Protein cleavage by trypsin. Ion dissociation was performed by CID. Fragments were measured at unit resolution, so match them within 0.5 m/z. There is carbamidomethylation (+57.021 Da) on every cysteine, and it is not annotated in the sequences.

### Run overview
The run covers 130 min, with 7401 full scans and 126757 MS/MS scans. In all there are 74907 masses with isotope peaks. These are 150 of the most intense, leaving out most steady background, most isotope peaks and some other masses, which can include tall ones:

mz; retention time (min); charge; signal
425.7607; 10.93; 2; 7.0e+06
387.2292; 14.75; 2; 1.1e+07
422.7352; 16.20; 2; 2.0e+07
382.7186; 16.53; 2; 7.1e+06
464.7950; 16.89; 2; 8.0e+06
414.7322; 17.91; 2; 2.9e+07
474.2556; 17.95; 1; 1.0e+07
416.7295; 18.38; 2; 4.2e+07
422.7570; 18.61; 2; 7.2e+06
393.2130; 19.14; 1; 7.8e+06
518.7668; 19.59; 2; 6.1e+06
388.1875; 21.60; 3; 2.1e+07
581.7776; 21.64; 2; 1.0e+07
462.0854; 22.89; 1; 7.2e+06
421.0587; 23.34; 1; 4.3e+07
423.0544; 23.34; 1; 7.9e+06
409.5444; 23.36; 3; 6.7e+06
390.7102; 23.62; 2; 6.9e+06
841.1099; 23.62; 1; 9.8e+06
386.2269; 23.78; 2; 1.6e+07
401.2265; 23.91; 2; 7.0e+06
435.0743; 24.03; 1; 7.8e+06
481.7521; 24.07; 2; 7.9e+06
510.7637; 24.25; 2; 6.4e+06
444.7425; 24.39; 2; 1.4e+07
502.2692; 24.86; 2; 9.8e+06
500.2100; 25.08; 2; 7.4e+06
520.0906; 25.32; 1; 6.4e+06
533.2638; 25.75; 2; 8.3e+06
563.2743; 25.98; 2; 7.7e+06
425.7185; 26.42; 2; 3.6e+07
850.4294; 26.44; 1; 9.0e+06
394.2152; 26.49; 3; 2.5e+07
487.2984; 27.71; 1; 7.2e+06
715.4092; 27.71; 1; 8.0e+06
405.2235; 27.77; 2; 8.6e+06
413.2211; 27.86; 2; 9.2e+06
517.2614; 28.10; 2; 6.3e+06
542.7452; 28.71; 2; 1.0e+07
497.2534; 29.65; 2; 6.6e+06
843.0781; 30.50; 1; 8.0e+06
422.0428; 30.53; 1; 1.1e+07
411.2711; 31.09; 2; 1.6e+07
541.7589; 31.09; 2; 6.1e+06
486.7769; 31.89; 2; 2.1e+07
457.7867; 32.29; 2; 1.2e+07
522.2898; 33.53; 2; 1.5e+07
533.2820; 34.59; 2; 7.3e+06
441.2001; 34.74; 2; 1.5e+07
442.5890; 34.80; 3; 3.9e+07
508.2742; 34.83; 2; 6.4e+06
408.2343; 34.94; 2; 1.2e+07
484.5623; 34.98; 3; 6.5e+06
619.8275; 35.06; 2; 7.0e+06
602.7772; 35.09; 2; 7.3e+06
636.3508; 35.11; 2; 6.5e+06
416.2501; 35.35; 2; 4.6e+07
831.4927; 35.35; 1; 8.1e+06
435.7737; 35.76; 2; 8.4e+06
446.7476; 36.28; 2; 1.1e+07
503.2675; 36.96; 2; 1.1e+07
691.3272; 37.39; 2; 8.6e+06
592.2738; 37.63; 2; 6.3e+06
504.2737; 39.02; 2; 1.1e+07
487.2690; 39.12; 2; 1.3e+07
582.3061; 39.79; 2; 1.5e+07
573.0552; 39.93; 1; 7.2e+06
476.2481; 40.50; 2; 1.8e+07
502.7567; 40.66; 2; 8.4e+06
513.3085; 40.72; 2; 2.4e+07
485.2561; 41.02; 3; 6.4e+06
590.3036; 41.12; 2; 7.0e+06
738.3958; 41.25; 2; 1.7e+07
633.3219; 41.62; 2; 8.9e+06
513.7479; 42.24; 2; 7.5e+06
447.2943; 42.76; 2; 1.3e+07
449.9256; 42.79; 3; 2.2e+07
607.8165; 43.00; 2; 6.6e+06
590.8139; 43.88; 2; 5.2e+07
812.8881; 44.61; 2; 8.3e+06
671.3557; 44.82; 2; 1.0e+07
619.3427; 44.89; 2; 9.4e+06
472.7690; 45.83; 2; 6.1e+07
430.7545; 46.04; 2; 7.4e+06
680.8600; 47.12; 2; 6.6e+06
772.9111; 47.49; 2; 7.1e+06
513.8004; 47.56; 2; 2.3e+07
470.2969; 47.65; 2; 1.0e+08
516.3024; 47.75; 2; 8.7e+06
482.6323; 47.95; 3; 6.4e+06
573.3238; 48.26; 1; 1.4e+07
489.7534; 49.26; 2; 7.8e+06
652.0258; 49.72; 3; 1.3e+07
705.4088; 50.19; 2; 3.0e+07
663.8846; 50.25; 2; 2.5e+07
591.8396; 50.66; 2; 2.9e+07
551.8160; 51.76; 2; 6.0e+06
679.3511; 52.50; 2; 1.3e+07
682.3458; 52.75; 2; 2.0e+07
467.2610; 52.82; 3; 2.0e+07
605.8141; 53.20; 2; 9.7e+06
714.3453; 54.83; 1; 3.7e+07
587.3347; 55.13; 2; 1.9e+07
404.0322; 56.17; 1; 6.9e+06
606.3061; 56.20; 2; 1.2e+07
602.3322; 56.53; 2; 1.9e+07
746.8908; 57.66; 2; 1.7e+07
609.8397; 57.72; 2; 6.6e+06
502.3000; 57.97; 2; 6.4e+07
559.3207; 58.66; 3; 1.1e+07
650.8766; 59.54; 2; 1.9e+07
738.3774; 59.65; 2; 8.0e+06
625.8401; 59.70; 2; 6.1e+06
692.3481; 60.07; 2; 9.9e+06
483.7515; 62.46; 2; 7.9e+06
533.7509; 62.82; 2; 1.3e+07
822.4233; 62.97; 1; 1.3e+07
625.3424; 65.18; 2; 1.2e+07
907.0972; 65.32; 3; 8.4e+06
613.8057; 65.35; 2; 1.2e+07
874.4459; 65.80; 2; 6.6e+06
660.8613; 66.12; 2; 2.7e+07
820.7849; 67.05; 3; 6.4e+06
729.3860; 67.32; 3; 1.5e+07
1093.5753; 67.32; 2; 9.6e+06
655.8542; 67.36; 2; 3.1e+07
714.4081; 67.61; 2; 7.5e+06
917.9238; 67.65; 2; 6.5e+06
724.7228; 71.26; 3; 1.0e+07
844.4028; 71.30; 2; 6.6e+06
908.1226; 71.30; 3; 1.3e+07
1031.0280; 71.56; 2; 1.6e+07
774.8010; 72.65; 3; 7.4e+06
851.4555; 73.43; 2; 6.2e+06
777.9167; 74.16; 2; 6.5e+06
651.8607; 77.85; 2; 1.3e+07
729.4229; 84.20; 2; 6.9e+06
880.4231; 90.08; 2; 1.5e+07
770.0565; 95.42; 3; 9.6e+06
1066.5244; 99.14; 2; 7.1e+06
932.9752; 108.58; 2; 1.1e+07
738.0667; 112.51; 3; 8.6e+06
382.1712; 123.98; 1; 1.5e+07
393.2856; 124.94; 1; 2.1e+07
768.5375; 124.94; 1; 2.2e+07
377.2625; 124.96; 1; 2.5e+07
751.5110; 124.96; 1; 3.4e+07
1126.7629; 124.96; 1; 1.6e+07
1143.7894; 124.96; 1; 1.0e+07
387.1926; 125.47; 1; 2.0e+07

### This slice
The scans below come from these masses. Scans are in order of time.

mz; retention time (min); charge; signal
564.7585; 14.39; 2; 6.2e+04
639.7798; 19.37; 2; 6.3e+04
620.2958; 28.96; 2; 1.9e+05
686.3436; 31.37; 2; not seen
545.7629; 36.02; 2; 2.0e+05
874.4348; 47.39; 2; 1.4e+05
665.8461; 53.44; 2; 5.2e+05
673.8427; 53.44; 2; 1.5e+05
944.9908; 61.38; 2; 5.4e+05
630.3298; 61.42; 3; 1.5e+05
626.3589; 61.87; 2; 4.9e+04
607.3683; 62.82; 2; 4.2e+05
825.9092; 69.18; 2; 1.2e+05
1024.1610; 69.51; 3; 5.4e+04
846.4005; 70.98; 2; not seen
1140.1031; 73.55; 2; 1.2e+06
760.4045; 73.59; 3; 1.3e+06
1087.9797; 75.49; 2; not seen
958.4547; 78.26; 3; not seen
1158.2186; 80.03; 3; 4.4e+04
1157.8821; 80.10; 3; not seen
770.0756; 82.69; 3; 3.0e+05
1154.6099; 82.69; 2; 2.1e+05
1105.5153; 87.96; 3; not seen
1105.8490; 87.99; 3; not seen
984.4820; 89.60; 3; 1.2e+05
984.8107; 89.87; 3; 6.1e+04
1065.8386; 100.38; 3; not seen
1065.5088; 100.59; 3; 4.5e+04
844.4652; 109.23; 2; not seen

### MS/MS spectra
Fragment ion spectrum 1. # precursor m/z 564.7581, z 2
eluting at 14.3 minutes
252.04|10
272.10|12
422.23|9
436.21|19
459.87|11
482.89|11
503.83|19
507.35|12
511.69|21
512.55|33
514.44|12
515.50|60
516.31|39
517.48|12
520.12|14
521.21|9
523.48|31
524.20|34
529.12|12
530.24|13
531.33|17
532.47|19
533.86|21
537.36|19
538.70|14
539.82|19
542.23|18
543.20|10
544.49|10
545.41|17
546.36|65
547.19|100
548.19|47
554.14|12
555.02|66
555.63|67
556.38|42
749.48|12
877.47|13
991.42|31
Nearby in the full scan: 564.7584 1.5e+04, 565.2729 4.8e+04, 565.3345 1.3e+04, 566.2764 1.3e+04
First choice: HNEAAAICDK
Probability correct: 50%
Annotation: 252.04 b2, 422.23 y3, 555.63 p-H2O(2+), 877.47 y8, 991.42 y9

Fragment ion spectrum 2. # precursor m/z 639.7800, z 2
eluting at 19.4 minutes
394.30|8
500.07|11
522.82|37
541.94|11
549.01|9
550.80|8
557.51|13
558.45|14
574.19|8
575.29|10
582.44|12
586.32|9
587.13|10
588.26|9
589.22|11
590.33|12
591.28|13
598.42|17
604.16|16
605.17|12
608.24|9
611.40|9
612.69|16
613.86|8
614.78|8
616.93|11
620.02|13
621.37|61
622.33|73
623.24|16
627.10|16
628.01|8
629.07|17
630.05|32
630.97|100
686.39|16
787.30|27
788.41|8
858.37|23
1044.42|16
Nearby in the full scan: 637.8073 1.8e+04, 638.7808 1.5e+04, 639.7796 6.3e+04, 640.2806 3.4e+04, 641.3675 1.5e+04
First choice: YAGEATGEHMGR
Probability correct: 99%
Annotation: 394.30 y7(2+), 500.07 y4, 522.82 y10(2+), 558.45 y11(2+), 575.29 b6-H2O, 630.97 p-H2O(2+), 686.39 y6, 787.30 y7, 788.41 y7 isotope, 858.37 y8, 1044.42 y10

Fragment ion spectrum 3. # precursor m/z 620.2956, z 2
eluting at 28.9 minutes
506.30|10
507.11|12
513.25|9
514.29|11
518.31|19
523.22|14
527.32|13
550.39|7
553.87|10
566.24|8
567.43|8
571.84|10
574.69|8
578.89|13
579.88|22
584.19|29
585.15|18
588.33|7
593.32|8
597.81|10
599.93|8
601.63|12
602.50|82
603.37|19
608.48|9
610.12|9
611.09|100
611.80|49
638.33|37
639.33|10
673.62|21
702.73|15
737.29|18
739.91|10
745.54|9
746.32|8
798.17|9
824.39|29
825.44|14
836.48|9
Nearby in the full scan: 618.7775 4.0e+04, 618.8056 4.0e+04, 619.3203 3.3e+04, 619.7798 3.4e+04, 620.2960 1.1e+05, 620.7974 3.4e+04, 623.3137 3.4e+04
First choice: ADTQSVDFQTK
Probability correct: 99%
Annotation: 523.22 y4, 584.19 b6-H2O, 602.50 b6, 603.37 b6 isotope, 611.09 p-H2O(2+), 638.33 y5, 639.33 y5 isotope, 737.29 y6, 824.39 y7, 825.44 y7 isotope

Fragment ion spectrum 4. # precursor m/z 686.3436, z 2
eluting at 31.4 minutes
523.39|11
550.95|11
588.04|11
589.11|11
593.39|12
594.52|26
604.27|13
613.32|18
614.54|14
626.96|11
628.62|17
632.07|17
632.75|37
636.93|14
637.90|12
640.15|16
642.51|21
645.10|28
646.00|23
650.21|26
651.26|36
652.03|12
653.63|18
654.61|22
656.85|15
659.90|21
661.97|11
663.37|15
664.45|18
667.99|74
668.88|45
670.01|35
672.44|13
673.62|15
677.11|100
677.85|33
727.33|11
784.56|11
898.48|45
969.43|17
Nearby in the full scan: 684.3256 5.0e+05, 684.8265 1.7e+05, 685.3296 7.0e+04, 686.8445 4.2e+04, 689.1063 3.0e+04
First choice: AISMAGGGGGPGGVQR
Probability correct: 99%
Annotation: 550.95 y13(2+), 588.04 b7, 613.32 y6, 645.10 b8, 651.26 y15(2+), 677.11 p-H2O(2+), 727.33 y8, 784.56 y9, 898.48 y11, 969.43 y12

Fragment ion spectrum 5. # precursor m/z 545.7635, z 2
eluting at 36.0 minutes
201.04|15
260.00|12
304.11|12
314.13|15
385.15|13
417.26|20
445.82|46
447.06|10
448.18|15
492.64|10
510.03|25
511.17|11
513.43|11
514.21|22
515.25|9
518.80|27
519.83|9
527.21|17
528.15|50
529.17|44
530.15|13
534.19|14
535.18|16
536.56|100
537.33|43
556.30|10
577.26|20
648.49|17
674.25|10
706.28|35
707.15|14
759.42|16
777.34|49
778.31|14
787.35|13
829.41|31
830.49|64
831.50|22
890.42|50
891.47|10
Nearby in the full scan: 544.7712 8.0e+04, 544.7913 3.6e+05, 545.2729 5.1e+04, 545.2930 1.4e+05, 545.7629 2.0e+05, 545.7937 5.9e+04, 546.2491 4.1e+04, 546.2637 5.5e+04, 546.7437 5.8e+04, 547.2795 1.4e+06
First choice: AELAECLER
Probability correct: 99%
Annotation: 201.04 b2, 304.11 y2, 314.13 b3, 385.15 b4, 417.26 y3, 445.82 y7(2+), 514.21 b5, 515.25 b5 isotope, 536.56 p-H2O(2+), 577.26 y4, 674.25 b6, 706.28 y5, 707.15 y5 isotope, 777.34 y6, 778.31 y6 isotope, 787.35 b7, 890.42 y7, 891.47 y7 isotope

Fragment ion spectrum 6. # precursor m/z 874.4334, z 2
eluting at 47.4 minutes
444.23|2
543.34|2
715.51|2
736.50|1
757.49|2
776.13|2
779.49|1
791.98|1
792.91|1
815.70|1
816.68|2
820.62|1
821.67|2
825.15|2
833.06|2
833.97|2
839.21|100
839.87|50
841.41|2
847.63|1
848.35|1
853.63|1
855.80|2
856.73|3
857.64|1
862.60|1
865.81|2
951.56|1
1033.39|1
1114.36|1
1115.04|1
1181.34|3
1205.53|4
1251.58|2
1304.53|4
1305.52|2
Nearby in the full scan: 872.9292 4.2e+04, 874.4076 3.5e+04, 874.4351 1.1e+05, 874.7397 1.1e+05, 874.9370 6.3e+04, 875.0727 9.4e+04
First choice: SFYVGENHVGDVPLSK
Probability correct: 90%
Annotation: 444.23 y4, 543.34 y5, 715.51 y7, 1033.39 b9, 1205.53 b11, 1251.58 y12, 1304.53 b12, 1305.52 b12 isotope

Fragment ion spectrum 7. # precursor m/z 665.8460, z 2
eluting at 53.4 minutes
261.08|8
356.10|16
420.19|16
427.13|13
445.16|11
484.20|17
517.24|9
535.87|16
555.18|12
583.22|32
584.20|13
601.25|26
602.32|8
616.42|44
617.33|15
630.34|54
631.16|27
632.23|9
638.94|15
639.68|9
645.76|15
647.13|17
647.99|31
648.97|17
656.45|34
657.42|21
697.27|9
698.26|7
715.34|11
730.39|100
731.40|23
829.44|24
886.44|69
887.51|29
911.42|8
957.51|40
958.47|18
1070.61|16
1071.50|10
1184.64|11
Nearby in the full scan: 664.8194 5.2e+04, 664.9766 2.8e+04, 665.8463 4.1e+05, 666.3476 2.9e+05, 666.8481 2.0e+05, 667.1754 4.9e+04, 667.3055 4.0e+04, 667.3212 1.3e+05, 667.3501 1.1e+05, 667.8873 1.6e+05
First choice: EMLAGVNPVCIK
Probability correct: 99%
Annotation: 261.08 b2, 356.10 b3-H2O, 420.19 y3, 427.13 b4-H2O, 445.16 b4, 484.20 b5-H2O, 535.87 y10(2+), 583.22 b6-H2O, 584.20 b6-H2O isotope, 601.25 b6, 602.32 b6 isotope, 616.42 y5, 617.33 y5 isotope, 656.45 p-H2O(2+), 697.27 b7-H2O, 715.34 b7, 730.39 y6, 731.40 y6 isotope, 829.44 y7, 886.44 y8, 887.51 y8 isotope, 911.42 b9, 957.51 y9, 958.47 y9 isotope, 1070.61 y10, 1071.50 b10, 1184.64 b11 or y11-NH3

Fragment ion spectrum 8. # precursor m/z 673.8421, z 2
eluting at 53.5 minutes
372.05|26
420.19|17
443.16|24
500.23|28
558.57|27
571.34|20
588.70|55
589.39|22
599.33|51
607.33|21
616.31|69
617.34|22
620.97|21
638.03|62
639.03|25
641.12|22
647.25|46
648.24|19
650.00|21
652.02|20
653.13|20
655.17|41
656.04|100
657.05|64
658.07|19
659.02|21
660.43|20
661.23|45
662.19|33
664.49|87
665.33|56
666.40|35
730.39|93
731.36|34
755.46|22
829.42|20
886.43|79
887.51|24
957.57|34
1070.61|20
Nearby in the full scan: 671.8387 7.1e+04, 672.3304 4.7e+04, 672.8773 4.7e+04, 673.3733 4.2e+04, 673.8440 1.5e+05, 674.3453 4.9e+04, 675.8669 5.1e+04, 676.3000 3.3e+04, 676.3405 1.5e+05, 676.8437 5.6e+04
Relative to scan 7, this peptide measures about 15.99 Da heavier. The peaks in common include that scan's y3, y5, y6, y7, y8, y9 and y10.
First choice: EM(+15.99)LAGVNPVCIK
Probability correct: 99%
Annotation: 420.19 y3, 443.16 b4-H2O, 500.23 b5-H2O, 599.33 b6-H2O or y5-NH3, 616.31 y5, 664.49 p-H2O(2+), 730.39 y6, 829.42 y7, 886.43 y8, 887.51 y8 isotope, 957.57 y9, 1070.61 y10

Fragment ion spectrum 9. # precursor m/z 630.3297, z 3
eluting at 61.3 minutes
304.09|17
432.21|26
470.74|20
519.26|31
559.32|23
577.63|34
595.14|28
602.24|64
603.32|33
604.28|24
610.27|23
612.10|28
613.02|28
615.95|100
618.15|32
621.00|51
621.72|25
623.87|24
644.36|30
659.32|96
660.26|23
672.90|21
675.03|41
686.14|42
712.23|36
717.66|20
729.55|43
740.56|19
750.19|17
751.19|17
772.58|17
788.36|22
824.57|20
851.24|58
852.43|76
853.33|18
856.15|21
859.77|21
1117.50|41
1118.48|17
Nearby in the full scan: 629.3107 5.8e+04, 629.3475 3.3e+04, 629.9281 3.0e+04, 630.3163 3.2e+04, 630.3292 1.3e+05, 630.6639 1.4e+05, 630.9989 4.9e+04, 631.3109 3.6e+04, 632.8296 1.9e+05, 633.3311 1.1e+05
First choice: AVGYQPTLATDLGGLQER
Probability correct: 99%
Annotation: 304.09 y2, 432.21 y3, 519.26 b5, 559.32 b11(2+), 602.24 y5, 603.32 y5 isotope, 615.95 b12(2+), 644.36 b13(2+), 659.32 y6, 660.26 y6 isotope, 672.90 b14(2+), 686.14 y13(2+), 729.55 b15(2+), 750.19 y14(2+), 859.77 y16(2+), 1117.50 b11, 1118.48 b11 isotope

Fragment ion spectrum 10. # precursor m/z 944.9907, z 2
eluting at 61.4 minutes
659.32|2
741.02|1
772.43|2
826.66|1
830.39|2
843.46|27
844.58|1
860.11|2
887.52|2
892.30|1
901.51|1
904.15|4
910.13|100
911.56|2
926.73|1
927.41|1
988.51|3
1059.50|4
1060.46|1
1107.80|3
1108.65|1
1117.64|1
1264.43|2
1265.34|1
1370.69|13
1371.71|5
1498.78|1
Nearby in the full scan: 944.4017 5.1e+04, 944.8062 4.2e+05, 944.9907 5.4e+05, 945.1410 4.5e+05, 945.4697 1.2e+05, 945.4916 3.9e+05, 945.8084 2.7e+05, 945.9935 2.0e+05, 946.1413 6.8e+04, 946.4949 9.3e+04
First choice: AVGYQPTLATDLGGLQER
Probability correct: 90%
Annotation: 659.32 y6, 772.43 y7, 830.39 b8, 901.51 b9, 988.51 y9, 1059.50 y10, 1060.46 y10 isotope, 1370.69 y13, 1371.71 y13 isotope

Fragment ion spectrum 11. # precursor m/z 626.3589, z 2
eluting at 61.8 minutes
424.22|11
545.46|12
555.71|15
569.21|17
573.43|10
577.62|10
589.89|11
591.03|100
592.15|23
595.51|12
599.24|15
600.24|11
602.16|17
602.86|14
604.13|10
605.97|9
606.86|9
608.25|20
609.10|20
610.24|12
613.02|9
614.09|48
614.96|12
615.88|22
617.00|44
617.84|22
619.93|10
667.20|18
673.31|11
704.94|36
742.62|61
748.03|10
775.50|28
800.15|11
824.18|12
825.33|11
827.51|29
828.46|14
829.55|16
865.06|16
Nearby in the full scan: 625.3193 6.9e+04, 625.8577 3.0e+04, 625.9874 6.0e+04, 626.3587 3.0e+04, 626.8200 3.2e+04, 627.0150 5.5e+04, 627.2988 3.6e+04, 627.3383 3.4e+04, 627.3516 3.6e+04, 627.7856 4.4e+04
First choice: unidentified

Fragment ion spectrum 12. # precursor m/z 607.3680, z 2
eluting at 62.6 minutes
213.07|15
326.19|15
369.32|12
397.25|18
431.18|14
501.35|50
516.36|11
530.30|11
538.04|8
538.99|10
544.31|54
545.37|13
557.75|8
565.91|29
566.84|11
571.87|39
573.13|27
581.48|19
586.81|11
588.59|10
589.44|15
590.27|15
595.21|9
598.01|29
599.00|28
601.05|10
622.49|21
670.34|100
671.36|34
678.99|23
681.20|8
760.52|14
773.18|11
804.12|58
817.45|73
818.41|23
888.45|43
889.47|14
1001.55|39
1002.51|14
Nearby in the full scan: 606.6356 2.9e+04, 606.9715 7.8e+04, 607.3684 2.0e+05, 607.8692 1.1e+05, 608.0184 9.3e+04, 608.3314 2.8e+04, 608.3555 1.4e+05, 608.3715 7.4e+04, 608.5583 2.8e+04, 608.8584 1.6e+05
First choice: VLLAFPNIQAK
Probability correct: 99%
Annotation: 213.07 b2, 326.19 b3, 369.32 a4, 397.25 b4, 501.35 y9(2+), 516.36 a5, 544.31 b5, 545.37 b5 isotope, 557.75 y10(2+), 670.34 y6, 671.36 y6 isotope, 817.45 y7, 818.41 y7 isotope, 888.45 y8, 889.47 y8 isotope, 1001.55 y9, 1002.51 y9 isotope

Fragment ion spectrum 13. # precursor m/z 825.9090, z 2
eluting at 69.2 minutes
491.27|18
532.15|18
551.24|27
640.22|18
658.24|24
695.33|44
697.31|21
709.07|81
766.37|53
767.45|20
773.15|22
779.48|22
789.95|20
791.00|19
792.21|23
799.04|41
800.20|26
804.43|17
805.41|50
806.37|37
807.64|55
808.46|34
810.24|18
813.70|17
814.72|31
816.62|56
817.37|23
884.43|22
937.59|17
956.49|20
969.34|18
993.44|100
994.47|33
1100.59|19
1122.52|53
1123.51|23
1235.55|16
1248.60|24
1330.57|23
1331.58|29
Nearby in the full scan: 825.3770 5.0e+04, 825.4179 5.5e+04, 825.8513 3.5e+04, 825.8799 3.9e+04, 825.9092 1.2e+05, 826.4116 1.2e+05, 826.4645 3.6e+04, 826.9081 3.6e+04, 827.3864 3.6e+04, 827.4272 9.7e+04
First choice: SWAALEGIQYEDLR
Probability correct: 90%
Annotation: 532.15 y4, 640.22 b6-H2O, 658.24 b6, 695.33 y5, 697.31 b7-H2O, 805.41 y6-H2O, 816.62 p-H2O(2+), 956.49 b9, 993.44 y8, 994.47 y8 isotope, 1122.52 y9, 1123.51 y9 isotope, 1235.55 y10, 1248.60 b11

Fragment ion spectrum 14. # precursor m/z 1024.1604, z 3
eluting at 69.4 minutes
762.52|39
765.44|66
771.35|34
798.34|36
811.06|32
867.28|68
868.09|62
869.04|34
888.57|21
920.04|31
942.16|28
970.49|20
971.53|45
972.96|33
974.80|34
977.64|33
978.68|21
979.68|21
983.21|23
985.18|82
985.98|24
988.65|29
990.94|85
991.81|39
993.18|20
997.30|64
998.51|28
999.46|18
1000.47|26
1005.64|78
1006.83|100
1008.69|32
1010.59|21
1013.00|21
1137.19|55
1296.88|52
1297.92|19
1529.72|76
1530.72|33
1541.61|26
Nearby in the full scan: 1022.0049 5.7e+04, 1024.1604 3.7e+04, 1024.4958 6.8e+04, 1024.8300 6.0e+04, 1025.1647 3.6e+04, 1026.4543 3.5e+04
First choice: SPRPDSSAAADASADAAPSLDFGDPASLAALR
Probability correct: 90%
Annotation: 765.44 y15(2+), 771.35 b17(2+), 798.34 y8 or b8, 920.04 b20(2+), 970.49 y10, 972.96 y20(2+), 977.64 b21(2+), 1008.69 y21(2+), 1137.19 y24(2+) or b24(2+), 1529.72 y15, 1530.72 y15 isotope, 1541.61 b17

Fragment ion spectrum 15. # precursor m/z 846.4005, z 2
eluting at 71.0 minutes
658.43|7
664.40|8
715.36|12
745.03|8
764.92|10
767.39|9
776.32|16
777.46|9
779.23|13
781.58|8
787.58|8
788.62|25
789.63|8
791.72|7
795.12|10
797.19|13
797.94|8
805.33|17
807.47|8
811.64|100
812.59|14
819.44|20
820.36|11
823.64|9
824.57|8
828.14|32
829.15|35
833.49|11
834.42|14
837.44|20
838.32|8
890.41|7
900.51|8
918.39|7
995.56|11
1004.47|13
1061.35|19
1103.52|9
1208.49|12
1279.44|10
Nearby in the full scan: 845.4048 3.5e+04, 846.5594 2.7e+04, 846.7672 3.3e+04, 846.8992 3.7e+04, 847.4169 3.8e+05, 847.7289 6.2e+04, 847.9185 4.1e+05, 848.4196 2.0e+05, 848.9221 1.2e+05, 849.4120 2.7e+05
First choice: IDLAAFGNWEDSPEK
Probability correct: 90%
Annotation: 837.44 p-H2O(2+), 890.41 y7, 1004.47 y8, 1061.35 y9, 1208.49 y10, 1279.44 y11

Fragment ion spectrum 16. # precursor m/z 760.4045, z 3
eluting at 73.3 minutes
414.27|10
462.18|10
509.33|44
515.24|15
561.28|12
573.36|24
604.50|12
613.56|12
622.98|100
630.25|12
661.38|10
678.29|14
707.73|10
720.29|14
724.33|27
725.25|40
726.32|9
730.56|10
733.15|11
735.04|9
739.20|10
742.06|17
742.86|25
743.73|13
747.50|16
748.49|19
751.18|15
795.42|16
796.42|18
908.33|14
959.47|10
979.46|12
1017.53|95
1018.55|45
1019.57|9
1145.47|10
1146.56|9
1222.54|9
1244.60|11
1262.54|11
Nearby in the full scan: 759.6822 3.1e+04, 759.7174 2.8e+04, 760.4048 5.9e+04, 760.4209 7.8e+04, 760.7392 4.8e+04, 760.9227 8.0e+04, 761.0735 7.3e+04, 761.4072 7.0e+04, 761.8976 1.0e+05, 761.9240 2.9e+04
First choice: ATSDSSVVTTITVPELYTPGLK
Probability correct: 90%
Annotation: 414.27 y4, 462.18 b5, 509.33 y9(2+), 515.24 y5, 573.36 b12-H2O(2+), 622.98 b13-H2O(2+), 630.25 b7-H2O, 661.38 y6-NH3, 678.29 y6, 747.50 b8, 1017.53 y9, 1018.55 y9 isotope, 1244.60 b13-H2O, 1262.54 b13

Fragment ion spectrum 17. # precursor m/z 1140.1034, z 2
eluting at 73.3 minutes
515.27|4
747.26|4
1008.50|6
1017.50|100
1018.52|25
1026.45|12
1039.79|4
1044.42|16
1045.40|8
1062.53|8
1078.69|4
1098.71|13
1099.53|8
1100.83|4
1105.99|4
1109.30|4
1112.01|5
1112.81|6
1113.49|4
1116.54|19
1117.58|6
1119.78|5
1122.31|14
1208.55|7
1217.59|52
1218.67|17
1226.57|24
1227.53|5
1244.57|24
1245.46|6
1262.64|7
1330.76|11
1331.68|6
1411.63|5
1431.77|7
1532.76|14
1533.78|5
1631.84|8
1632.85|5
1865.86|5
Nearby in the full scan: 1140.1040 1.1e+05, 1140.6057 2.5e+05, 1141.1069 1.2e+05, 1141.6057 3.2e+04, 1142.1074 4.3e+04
Same neutral mass as scan 16, at another charge and at about the same time. The peaks in common include scan 16's b8, b13, y5 and y9.
First choice: ATSDSSVVTTITVPELYTPGLK
Probability correct: 90%
Annotation: 515.27 y5, 747.26 b8, 1017.50 y9, 1018.52 y9 isotope, 1044.42 b11-H2O, 1045.40 b11-H2O isotope, 1062.53 b11, 1098.71 y10-H2O, 1116.54 y10, 1117.58 y10 isotope, 1217.59 y11, 1218.67 y11 isotope, 1244.57 b13-H2O, 1245.46 b13-H2O isotope, 1262.64 b13, 1330.76 y12, 1431.77 y13, 1532.76 y14, 1533.78 y14 isotope, 1631.84 y15, 1632.85 y15 isotope, 1865.86 b18

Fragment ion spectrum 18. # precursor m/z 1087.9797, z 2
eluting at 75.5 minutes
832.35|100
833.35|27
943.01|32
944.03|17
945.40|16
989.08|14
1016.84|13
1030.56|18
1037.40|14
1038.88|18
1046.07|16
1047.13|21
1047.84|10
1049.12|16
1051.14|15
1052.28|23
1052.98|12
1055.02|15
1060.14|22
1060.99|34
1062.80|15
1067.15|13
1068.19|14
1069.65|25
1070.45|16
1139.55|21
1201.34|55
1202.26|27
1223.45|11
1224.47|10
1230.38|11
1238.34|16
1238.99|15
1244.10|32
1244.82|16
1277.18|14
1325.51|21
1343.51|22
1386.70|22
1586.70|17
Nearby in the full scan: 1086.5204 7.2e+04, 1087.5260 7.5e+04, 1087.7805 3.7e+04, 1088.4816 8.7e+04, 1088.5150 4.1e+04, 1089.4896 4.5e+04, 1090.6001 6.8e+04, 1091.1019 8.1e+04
First choice: ESGESVAEYDYLPYFYSR
Probability correct: 90%
Annotation: 832.35 y6, 833.35 y6 isotope, 945.40 y7, 1223.45 y9, 1224.47 y9 isotope, 1230.38 b11, 1325.51 b12-H2O, 1343.51 b12, 1386.70 y10, 1586.70 y12

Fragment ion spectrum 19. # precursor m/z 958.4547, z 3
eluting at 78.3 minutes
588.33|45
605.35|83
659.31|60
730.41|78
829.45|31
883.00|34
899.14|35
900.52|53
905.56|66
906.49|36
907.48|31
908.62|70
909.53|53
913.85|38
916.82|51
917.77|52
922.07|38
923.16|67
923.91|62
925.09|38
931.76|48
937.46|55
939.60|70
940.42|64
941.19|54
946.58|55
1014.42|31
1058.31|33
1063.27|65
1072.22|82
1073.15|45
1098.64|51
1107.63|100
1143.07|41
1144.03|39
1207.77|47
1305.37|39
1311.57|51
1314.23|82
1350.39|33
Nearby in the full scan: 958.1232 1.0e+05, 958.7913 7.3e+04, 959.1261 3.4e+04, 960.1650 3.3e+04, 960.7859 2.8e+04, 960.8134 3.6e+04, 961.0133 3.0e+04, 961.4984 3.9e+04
First choice: HLYYVNTFESAASAMETGAVAAENVAR via the M+1 peak
Probability correct: 90%
Annotation: 588.33 y5, 659.31 y6, 730.41 y7, 829.45 y8, 900.52 y9, 1072.22 b20(2+), 1107.63 b21(2+), 1143.07 b22(2+), 1207.77 b23(2+), 1311.57 y25(2+), 1314.23 b25(2+)

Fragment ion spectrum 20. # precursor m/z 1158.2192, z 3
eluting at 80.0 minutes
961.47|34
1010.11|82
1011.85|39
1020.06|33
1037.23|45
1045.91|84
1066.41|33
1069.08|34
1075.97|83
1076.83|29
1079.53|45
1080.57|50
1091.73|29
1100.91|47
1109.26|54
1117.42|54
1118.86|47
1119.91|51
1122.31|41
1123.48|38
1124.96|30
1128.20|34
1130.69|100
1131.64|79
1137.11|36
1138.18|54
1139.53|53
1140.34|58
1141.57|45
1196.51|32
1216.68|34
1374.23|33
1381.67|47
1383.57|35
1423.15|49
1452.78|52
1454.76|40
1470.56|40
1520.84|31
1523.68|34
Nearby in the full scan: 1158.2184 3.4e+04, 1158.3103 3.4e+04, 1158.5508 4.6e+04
First choice: DYTLAHAPFSGSSNAGGQWAAGDEPLYYIVSPK via the M+3 peak
Probability correct: 40%
Annotation: 1010.11 b20(2+), 1011.85 y19(2+), 1079.53 y9, 1520.84 b29(2+)

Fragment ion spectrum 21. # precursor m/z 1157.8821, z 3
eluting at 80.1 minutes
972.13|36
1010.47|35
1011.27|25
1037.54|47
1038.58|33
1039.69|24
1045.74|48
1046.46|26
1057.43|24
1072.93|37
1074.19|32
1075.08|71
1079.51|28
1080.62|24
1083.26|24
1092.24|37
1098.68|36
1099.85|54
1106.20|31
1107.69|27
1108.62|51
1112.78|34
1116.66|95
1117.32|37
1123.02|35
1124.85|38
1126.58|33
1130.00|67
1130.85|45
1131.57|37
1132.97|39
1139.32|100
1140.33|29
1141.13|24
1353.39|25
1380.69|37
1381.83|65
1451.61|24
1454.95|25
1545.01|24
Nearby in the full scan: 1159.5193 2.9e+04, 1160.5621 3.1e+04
First choice: DYTLAHAPFSGSSNAGGQWAAGDEPLYYIVSPK via the M+2 peak
Probability correct: 50%
Could also be: DYTLAHAPFSGSSN(+0.98)AGGQWAAGDEPLYYIVSPK via the M+1 peak - 10%
The extra dalton could be deamidation or an isotope peak.
Annotation under the best match: 1045.74 b21(2+), 1074.19 b22(2+), 1079.51 y9, 1080.62 y9 isotope, 1131.57 b23(2+), 1380.69 y12, 1451.61 y13

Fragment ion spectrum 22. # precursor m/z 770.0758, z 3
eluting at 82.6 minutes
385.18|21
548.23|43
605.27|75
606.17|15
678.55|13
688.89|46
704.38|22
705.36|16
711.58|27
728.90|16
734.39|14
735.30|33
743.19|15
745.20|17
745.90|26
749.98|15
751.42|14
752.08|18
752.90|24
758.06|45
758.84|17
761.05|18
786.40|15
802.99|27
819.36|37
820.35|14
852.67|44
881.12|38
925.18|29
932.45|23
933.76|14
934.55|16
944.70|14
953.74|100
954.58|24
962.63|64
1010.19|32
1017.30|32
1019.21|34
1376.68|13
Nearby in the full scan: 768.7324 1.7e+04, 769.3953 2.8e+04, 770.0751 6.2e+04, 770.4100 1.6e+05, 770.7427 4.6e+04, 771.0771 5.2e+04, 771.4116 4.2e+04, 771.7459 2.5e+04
First choice: SALIGGSSLAFTSAILDVGGNTTR
Probability correct: 90%
Annotation: 385.18 b4, 548.23 y5, 605.27 y6, 606.17 y6 isotope, 688.89 b15(2+), 704.38 y7, 745.90 b16(2+), 752.90 y15-H2O(2+), 786.40 b9, 802.99 b17(2+), 819.36 y8, 820.35 y8 isotope, 852.67 b18(2+), 881.12 b19(2+), 925.18 y19-H2O(2+), 932.45 y9, 933.76 y19(2+), 962.63 y20(2+), 1010.19 y21-H2O(2+), 1017.30 b22(2+), 1019.21 y21(2+), 1376.68 b15

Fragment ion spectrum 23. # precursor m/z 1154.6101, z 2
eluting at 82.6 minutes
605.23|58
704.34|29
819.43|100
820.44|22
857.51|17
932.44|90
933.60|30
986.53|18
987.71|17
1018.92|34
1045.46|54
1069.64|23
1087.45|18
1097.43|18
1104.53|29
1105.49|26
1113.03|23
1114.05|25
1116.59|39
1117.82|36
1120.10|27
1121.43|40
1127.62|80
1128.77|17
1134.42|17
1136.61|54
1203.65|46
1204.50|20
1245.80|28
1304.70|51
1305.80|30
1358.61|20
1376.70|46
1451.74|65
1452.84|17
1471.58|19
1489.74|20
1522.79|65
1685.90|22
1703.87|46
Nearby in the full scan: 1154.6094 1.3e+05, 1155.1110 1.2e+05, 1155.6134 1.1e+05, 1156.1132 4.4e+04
Same neutral mass as scan 22, in a different charge state and at about the same time. Shared peaks include that scan's b15, y6, y7, y8, y9 and y21(2+).
First choice: SALIGGSSLAFTSAILDVGGNTTR
Probability correct: 99%
Annotation: 605.23 y6, 704.34 y7, 819.43 y8, 820.44 y8 isotope, 857.51 b10, 932.44 y9, 933.60 y9 isotope, 986.53 b11-H2O, 1018.92 y21(2+), 1045.46 y10, 1116.59 y11, 1203.65 y12, 1204.50 y12 isotope, 1304.70 y13, 1305.80 y13 isotope, 1358.61 b15-H2O, 1376.70 b15, 1451.74 y14, 1452.84 y14 isotope, 1489.74 b16, 1522.79 y15, 1685.90 b18-H2O, 1703.87 b18

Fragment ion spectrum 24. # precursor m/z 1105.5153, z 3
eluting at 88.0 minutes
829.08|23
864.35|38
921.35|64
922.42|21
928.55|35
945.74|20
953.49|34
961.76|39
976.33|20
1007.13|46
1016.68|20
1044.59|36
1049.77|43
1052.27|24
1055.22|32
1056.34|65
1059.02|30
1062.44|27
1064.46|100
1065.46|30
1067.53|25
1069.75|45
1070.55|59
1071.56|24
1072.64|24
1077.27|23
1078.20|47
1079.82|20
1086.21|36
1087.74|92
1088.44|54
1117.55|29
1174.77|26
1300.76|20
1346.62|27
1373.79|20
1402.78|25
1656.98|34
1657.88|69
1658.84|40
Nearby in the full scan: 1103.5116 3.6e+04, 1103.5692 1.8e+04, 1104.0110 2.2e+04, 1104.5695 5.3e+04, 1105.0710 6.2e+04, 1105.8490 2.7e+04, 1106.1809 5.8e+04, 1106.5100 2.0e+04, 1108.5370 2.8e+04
First choice: NQMGETTDGGLLEIFQQDYGPVGSPSFEAAR
Probability correct: 60%
Annotation: 864.35 y8, 921.35 y9, 922.42 y9 isotope, 928.55 y17(2+), 1049.77 y19(2+), 1117.55 y11, 1174.77 y12, 1346.62 b13

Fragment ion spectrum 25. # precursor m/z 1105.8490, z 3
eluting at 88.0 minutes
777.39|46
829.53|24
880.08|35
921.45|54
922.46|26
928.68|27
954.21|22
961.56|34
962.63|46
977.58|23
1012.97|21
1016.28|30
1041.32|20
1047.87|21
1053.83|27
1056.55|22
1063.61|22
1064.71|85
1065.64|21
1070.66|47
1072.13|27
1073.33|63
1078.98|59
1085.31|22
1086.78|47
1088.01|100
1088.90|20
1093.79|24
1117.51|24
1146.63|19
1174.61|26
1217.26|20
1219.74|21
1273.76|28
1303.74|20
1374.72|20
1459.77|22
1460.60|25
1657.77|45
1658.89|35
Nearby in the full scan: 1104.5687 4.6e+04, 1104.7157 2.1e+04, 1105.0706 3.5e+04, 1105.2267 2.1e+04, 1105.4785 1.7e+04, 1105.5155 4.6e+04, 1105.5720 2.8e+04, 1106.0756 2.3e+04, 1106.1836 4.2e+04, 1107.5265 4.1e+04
First choice: NQMGETTDGGLLEIFQQDYGPVGSPSFEAAR via the M+1 peak
Probability correct: 60%
Annotation: 777.39 y7, 921.45 y9, 922.46 y9 isotope, 928.68 y17(2+), 1117.51 y11, 1174.61 y12, 1219.74 y23(2+), 1459.77 b14, 1460.60 b14 isotope

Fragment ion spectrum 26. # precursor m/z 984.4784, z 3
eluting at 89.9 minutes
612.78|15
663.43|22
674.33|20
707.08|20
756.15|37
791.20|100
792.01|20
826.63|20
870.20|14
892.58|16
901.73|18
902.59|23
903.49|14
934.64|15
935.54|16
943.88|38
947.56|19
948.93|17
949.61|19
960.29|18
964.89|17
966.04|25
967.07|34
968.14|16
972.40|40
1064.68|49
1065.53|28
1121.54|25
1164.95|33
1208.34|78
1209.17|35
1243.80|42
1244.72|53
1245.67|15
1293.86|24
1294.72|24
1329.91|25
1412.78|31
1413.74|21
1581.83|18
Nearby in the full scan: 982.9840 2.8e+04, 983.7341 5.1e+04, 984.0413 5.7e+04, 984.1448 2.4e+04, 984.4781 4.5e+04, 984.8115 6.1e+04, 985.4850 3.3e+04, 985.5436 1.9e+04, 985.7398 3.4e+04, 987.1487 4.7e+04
First choice: EYATASSLFSQLIDVTPAHAEFYFDK via the M+1 peak
Probability correct: 90%
Annotation: 612.78 y10(2+), 663.43 y11(2+), 947.56 y16(2+), 1064.68 y18(2+), 1121.54 y19(2+), 1164.95 y20(2+), 1208.34 y21(2+), 1243.80 y22(2+), 1329.91 y24(2+)

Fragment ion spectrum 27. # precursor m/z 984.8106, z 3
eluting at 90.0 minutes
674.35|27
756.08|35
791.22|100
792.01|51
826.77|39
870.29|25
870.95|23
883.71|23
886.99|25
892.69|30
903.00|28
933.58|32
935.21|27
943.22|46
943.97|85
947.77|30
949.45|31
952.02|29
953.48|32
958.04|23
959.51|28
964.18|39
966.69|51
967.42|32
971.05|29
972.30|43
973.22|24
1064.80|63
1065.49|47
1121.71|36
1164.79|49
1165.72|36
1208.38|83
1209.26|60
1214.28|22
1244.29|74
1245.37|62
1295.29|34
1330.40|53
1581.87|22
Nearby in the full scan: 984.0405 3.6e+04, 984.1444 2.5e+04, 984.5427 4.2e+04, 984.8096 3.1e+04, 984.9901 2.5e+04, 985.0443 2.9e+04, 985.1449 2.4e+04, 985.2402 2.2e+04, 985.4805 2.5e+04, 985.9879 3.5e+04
First choice: EYATASSLFSQLIDVTPAHAEFYFDK via the M+2 peak
Probability correct: 55%
Annotation: 826.77 y14(2+), 883.71 y15(2+), 886.99 y24(3+), 947.77 y16(2+), 1064.80 y18(2+), 1164.79 y20(2+), 1208.38 y21(2+)

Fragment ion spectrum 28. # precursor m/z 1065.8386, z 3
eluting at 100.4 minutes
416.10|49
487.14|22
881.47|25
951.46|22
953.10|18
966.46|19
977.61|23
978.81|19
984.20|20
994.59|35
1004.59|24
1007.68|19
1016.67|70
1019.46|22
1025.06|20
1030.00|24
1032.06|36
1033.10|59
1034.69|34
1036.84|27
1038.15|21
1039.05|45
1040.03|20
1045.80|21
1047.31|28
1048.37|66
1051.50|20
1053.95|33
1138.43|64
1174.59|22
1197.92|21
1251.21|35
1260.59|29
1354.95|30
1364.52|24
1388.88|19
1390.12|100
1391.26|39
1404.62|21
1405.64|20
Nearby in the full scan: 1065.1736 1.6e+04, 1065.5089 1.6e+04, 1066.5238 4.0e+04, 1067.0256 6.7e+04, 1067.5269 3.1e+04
First choice: MPEDLFLDDADAASGN(+0.98)SAAQGLLSFLGAPGSR via the M+1 peak
Probability correct: 35%
Could also be: MPEDLFLDDADAASGNSAAQGLLSFLGAPGSR via the M+2 peak - 15%; MPEDLFLDDADAASGNSAAQ(+0.98)GLLSFLGAPGSR via the M+1 peak - 10%
The extra dalton could be deamidation or an isotope peak.
Annotation under the best match: 416.10 y4, 487.14 y5, 1004.59 y10, 1174.59 y12, 1260.59 b25-H2O(2+), 1354.95 b27(2+), 1390.12 b28(2+), 1404.62 b13, 1405.64 b13 isotope

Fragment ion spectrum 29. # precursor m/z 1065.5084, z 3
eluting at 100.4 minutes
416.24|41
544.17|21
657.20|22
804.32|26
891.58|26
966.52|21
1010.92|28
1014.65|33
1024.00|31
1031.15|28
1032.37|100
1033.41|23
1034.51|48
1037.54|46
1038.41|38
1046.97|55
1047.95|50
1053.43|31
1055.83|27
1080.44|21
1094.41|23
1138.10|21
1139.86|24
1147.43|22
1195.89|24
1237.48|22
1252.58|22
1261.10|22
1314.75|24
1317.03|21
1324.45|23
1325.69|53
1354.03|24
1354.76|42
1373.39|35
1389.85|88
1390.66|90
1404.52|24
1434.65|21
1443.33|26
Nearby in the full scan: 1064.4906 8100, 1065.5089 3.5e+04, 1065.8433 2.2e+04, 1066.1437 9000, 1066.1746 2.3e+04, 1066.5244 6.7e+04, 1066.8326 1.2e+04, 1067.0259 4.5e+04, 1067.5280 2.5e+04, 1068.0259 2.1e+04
First choice: MPEDLFLDDADAASGNSAAQGLLSFLGAPGSR via the M+1 peak
Probability correct: 90%
Annotation: 416.24 y4, 544.17 y6, 657.20 y7, 804.32 y8, 891.58 y9, 966.52 y21(2+), 1010.92 b20(2+), 1024.00 y22(2+), 1147.43 b10, 1195.89 b24(2+), 1325.69 b26(2+), 1354.03 b27(2+), 1373.39 y14, 1389.85 b28(2+), 1404.52 b13

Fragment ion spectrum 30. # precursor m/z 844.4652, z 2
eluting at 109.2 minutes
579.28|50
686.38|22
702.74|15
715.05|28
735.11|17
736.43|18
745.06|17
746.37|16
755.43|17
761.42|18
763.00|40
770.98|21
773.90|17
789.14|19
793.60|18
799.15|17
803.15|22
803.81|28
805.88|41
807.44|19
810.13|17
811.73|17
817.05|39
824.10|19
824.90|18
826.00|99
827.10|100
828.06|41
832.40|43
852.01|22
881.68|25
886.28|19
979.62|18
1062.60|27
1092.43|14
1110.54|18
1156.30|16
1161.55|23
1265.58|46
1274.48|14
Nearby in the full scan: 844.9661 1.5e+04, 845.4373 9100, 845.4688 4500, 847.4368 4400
First choice: NLGEIVQELIGVFEK
Probability correct: 99%
Annotation: 579.28 y5, 736.43 b7-H2O, 979.62 b9-NH3, 1062.60 y9, 1161.55 y10, 1265.58 b12, 1274.48 y11

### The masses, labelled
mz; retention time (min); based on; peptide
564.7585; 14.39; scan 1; HNEAAAICDK (only a guess)
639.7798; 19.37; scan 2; YAGEATGEHMGR
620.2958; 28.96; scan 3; ADTQSVDFQTK
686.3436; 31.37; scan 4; AISMAGGGGGPGGVQR
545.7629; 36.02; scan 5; AELAECLER
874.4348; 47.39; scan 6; SFYVGENHVGDVPLSK
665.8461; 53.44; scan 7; EMLAGVNPVCIK
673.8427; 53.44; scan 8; EM(+15.99)LAGVNPVCIK
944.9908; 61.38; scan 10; AVGYQPTLATDLGGLQER
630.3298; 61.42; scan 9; AVGYQPTLATDLGGLQER
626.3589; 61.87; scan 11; unlabelled
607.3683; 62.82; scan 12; VLLAFPNIQAK
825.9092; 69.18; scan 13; SWAALEGIQYEDLR
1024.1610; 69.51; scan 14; SPRPDSSAAADASADAAPSLDFGDPASLAALR
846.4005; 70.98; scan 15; IDLAAFGNWEDSPEK
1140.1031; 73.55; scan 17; ATSDSSVVTTITVPELYTPGLK
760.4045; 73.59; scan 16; ATSDSSVVTTITVPELYTPGLK
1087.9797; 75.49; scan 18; ESGESVAEYDYLPYFYSR
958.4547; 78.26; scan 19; HLYYVNTFESAASAMETGAVAAENVAR via the M+1 peak
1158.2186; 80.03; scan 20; DYTLAHAPFSGSSNAGGQWAAGDEPLYYIVSPK via the M+3 peak (only a guess)
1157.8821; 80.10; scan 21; DYTLAHAPFSGSSNAGGQWAAGDEPLYYIVSPK via the M+2 peak (only a guess)
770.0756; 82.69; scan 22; SALIGGSSLAFTSAILDVGGNTTR
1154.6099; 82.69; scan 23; SALIGGSSLAFTSAILDVGGNTTR
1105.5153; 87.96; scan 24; NQMGETTDGGLLEIFQQDYGPVGSPSFEAAR (uncertain)
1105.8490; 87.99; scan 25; NQMGETTDGGLLEIFQQDYGPVGSPSFEAAR via the M+1 peak (uncertain)
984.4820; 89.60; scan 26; EYATASSLFSQLIDVTPAHAEFYFDK via the M+1 peak
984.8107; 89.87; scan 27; EYATASSLFSQLIDVTPAHAEFYFDK via the M+2 peak (uncertain)
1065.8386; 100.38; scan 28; MPEDLFLDDADAASGN(+0.98)SAAQGLLSFLGAPGSR via the M+1 peak (only a guess)
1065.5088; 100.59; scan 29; MPEDLFLDDADAASGNSAAQGLLSFLGAPGSR via the M+1 peak
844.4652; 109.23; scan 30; NLGEIVQELIGVFEK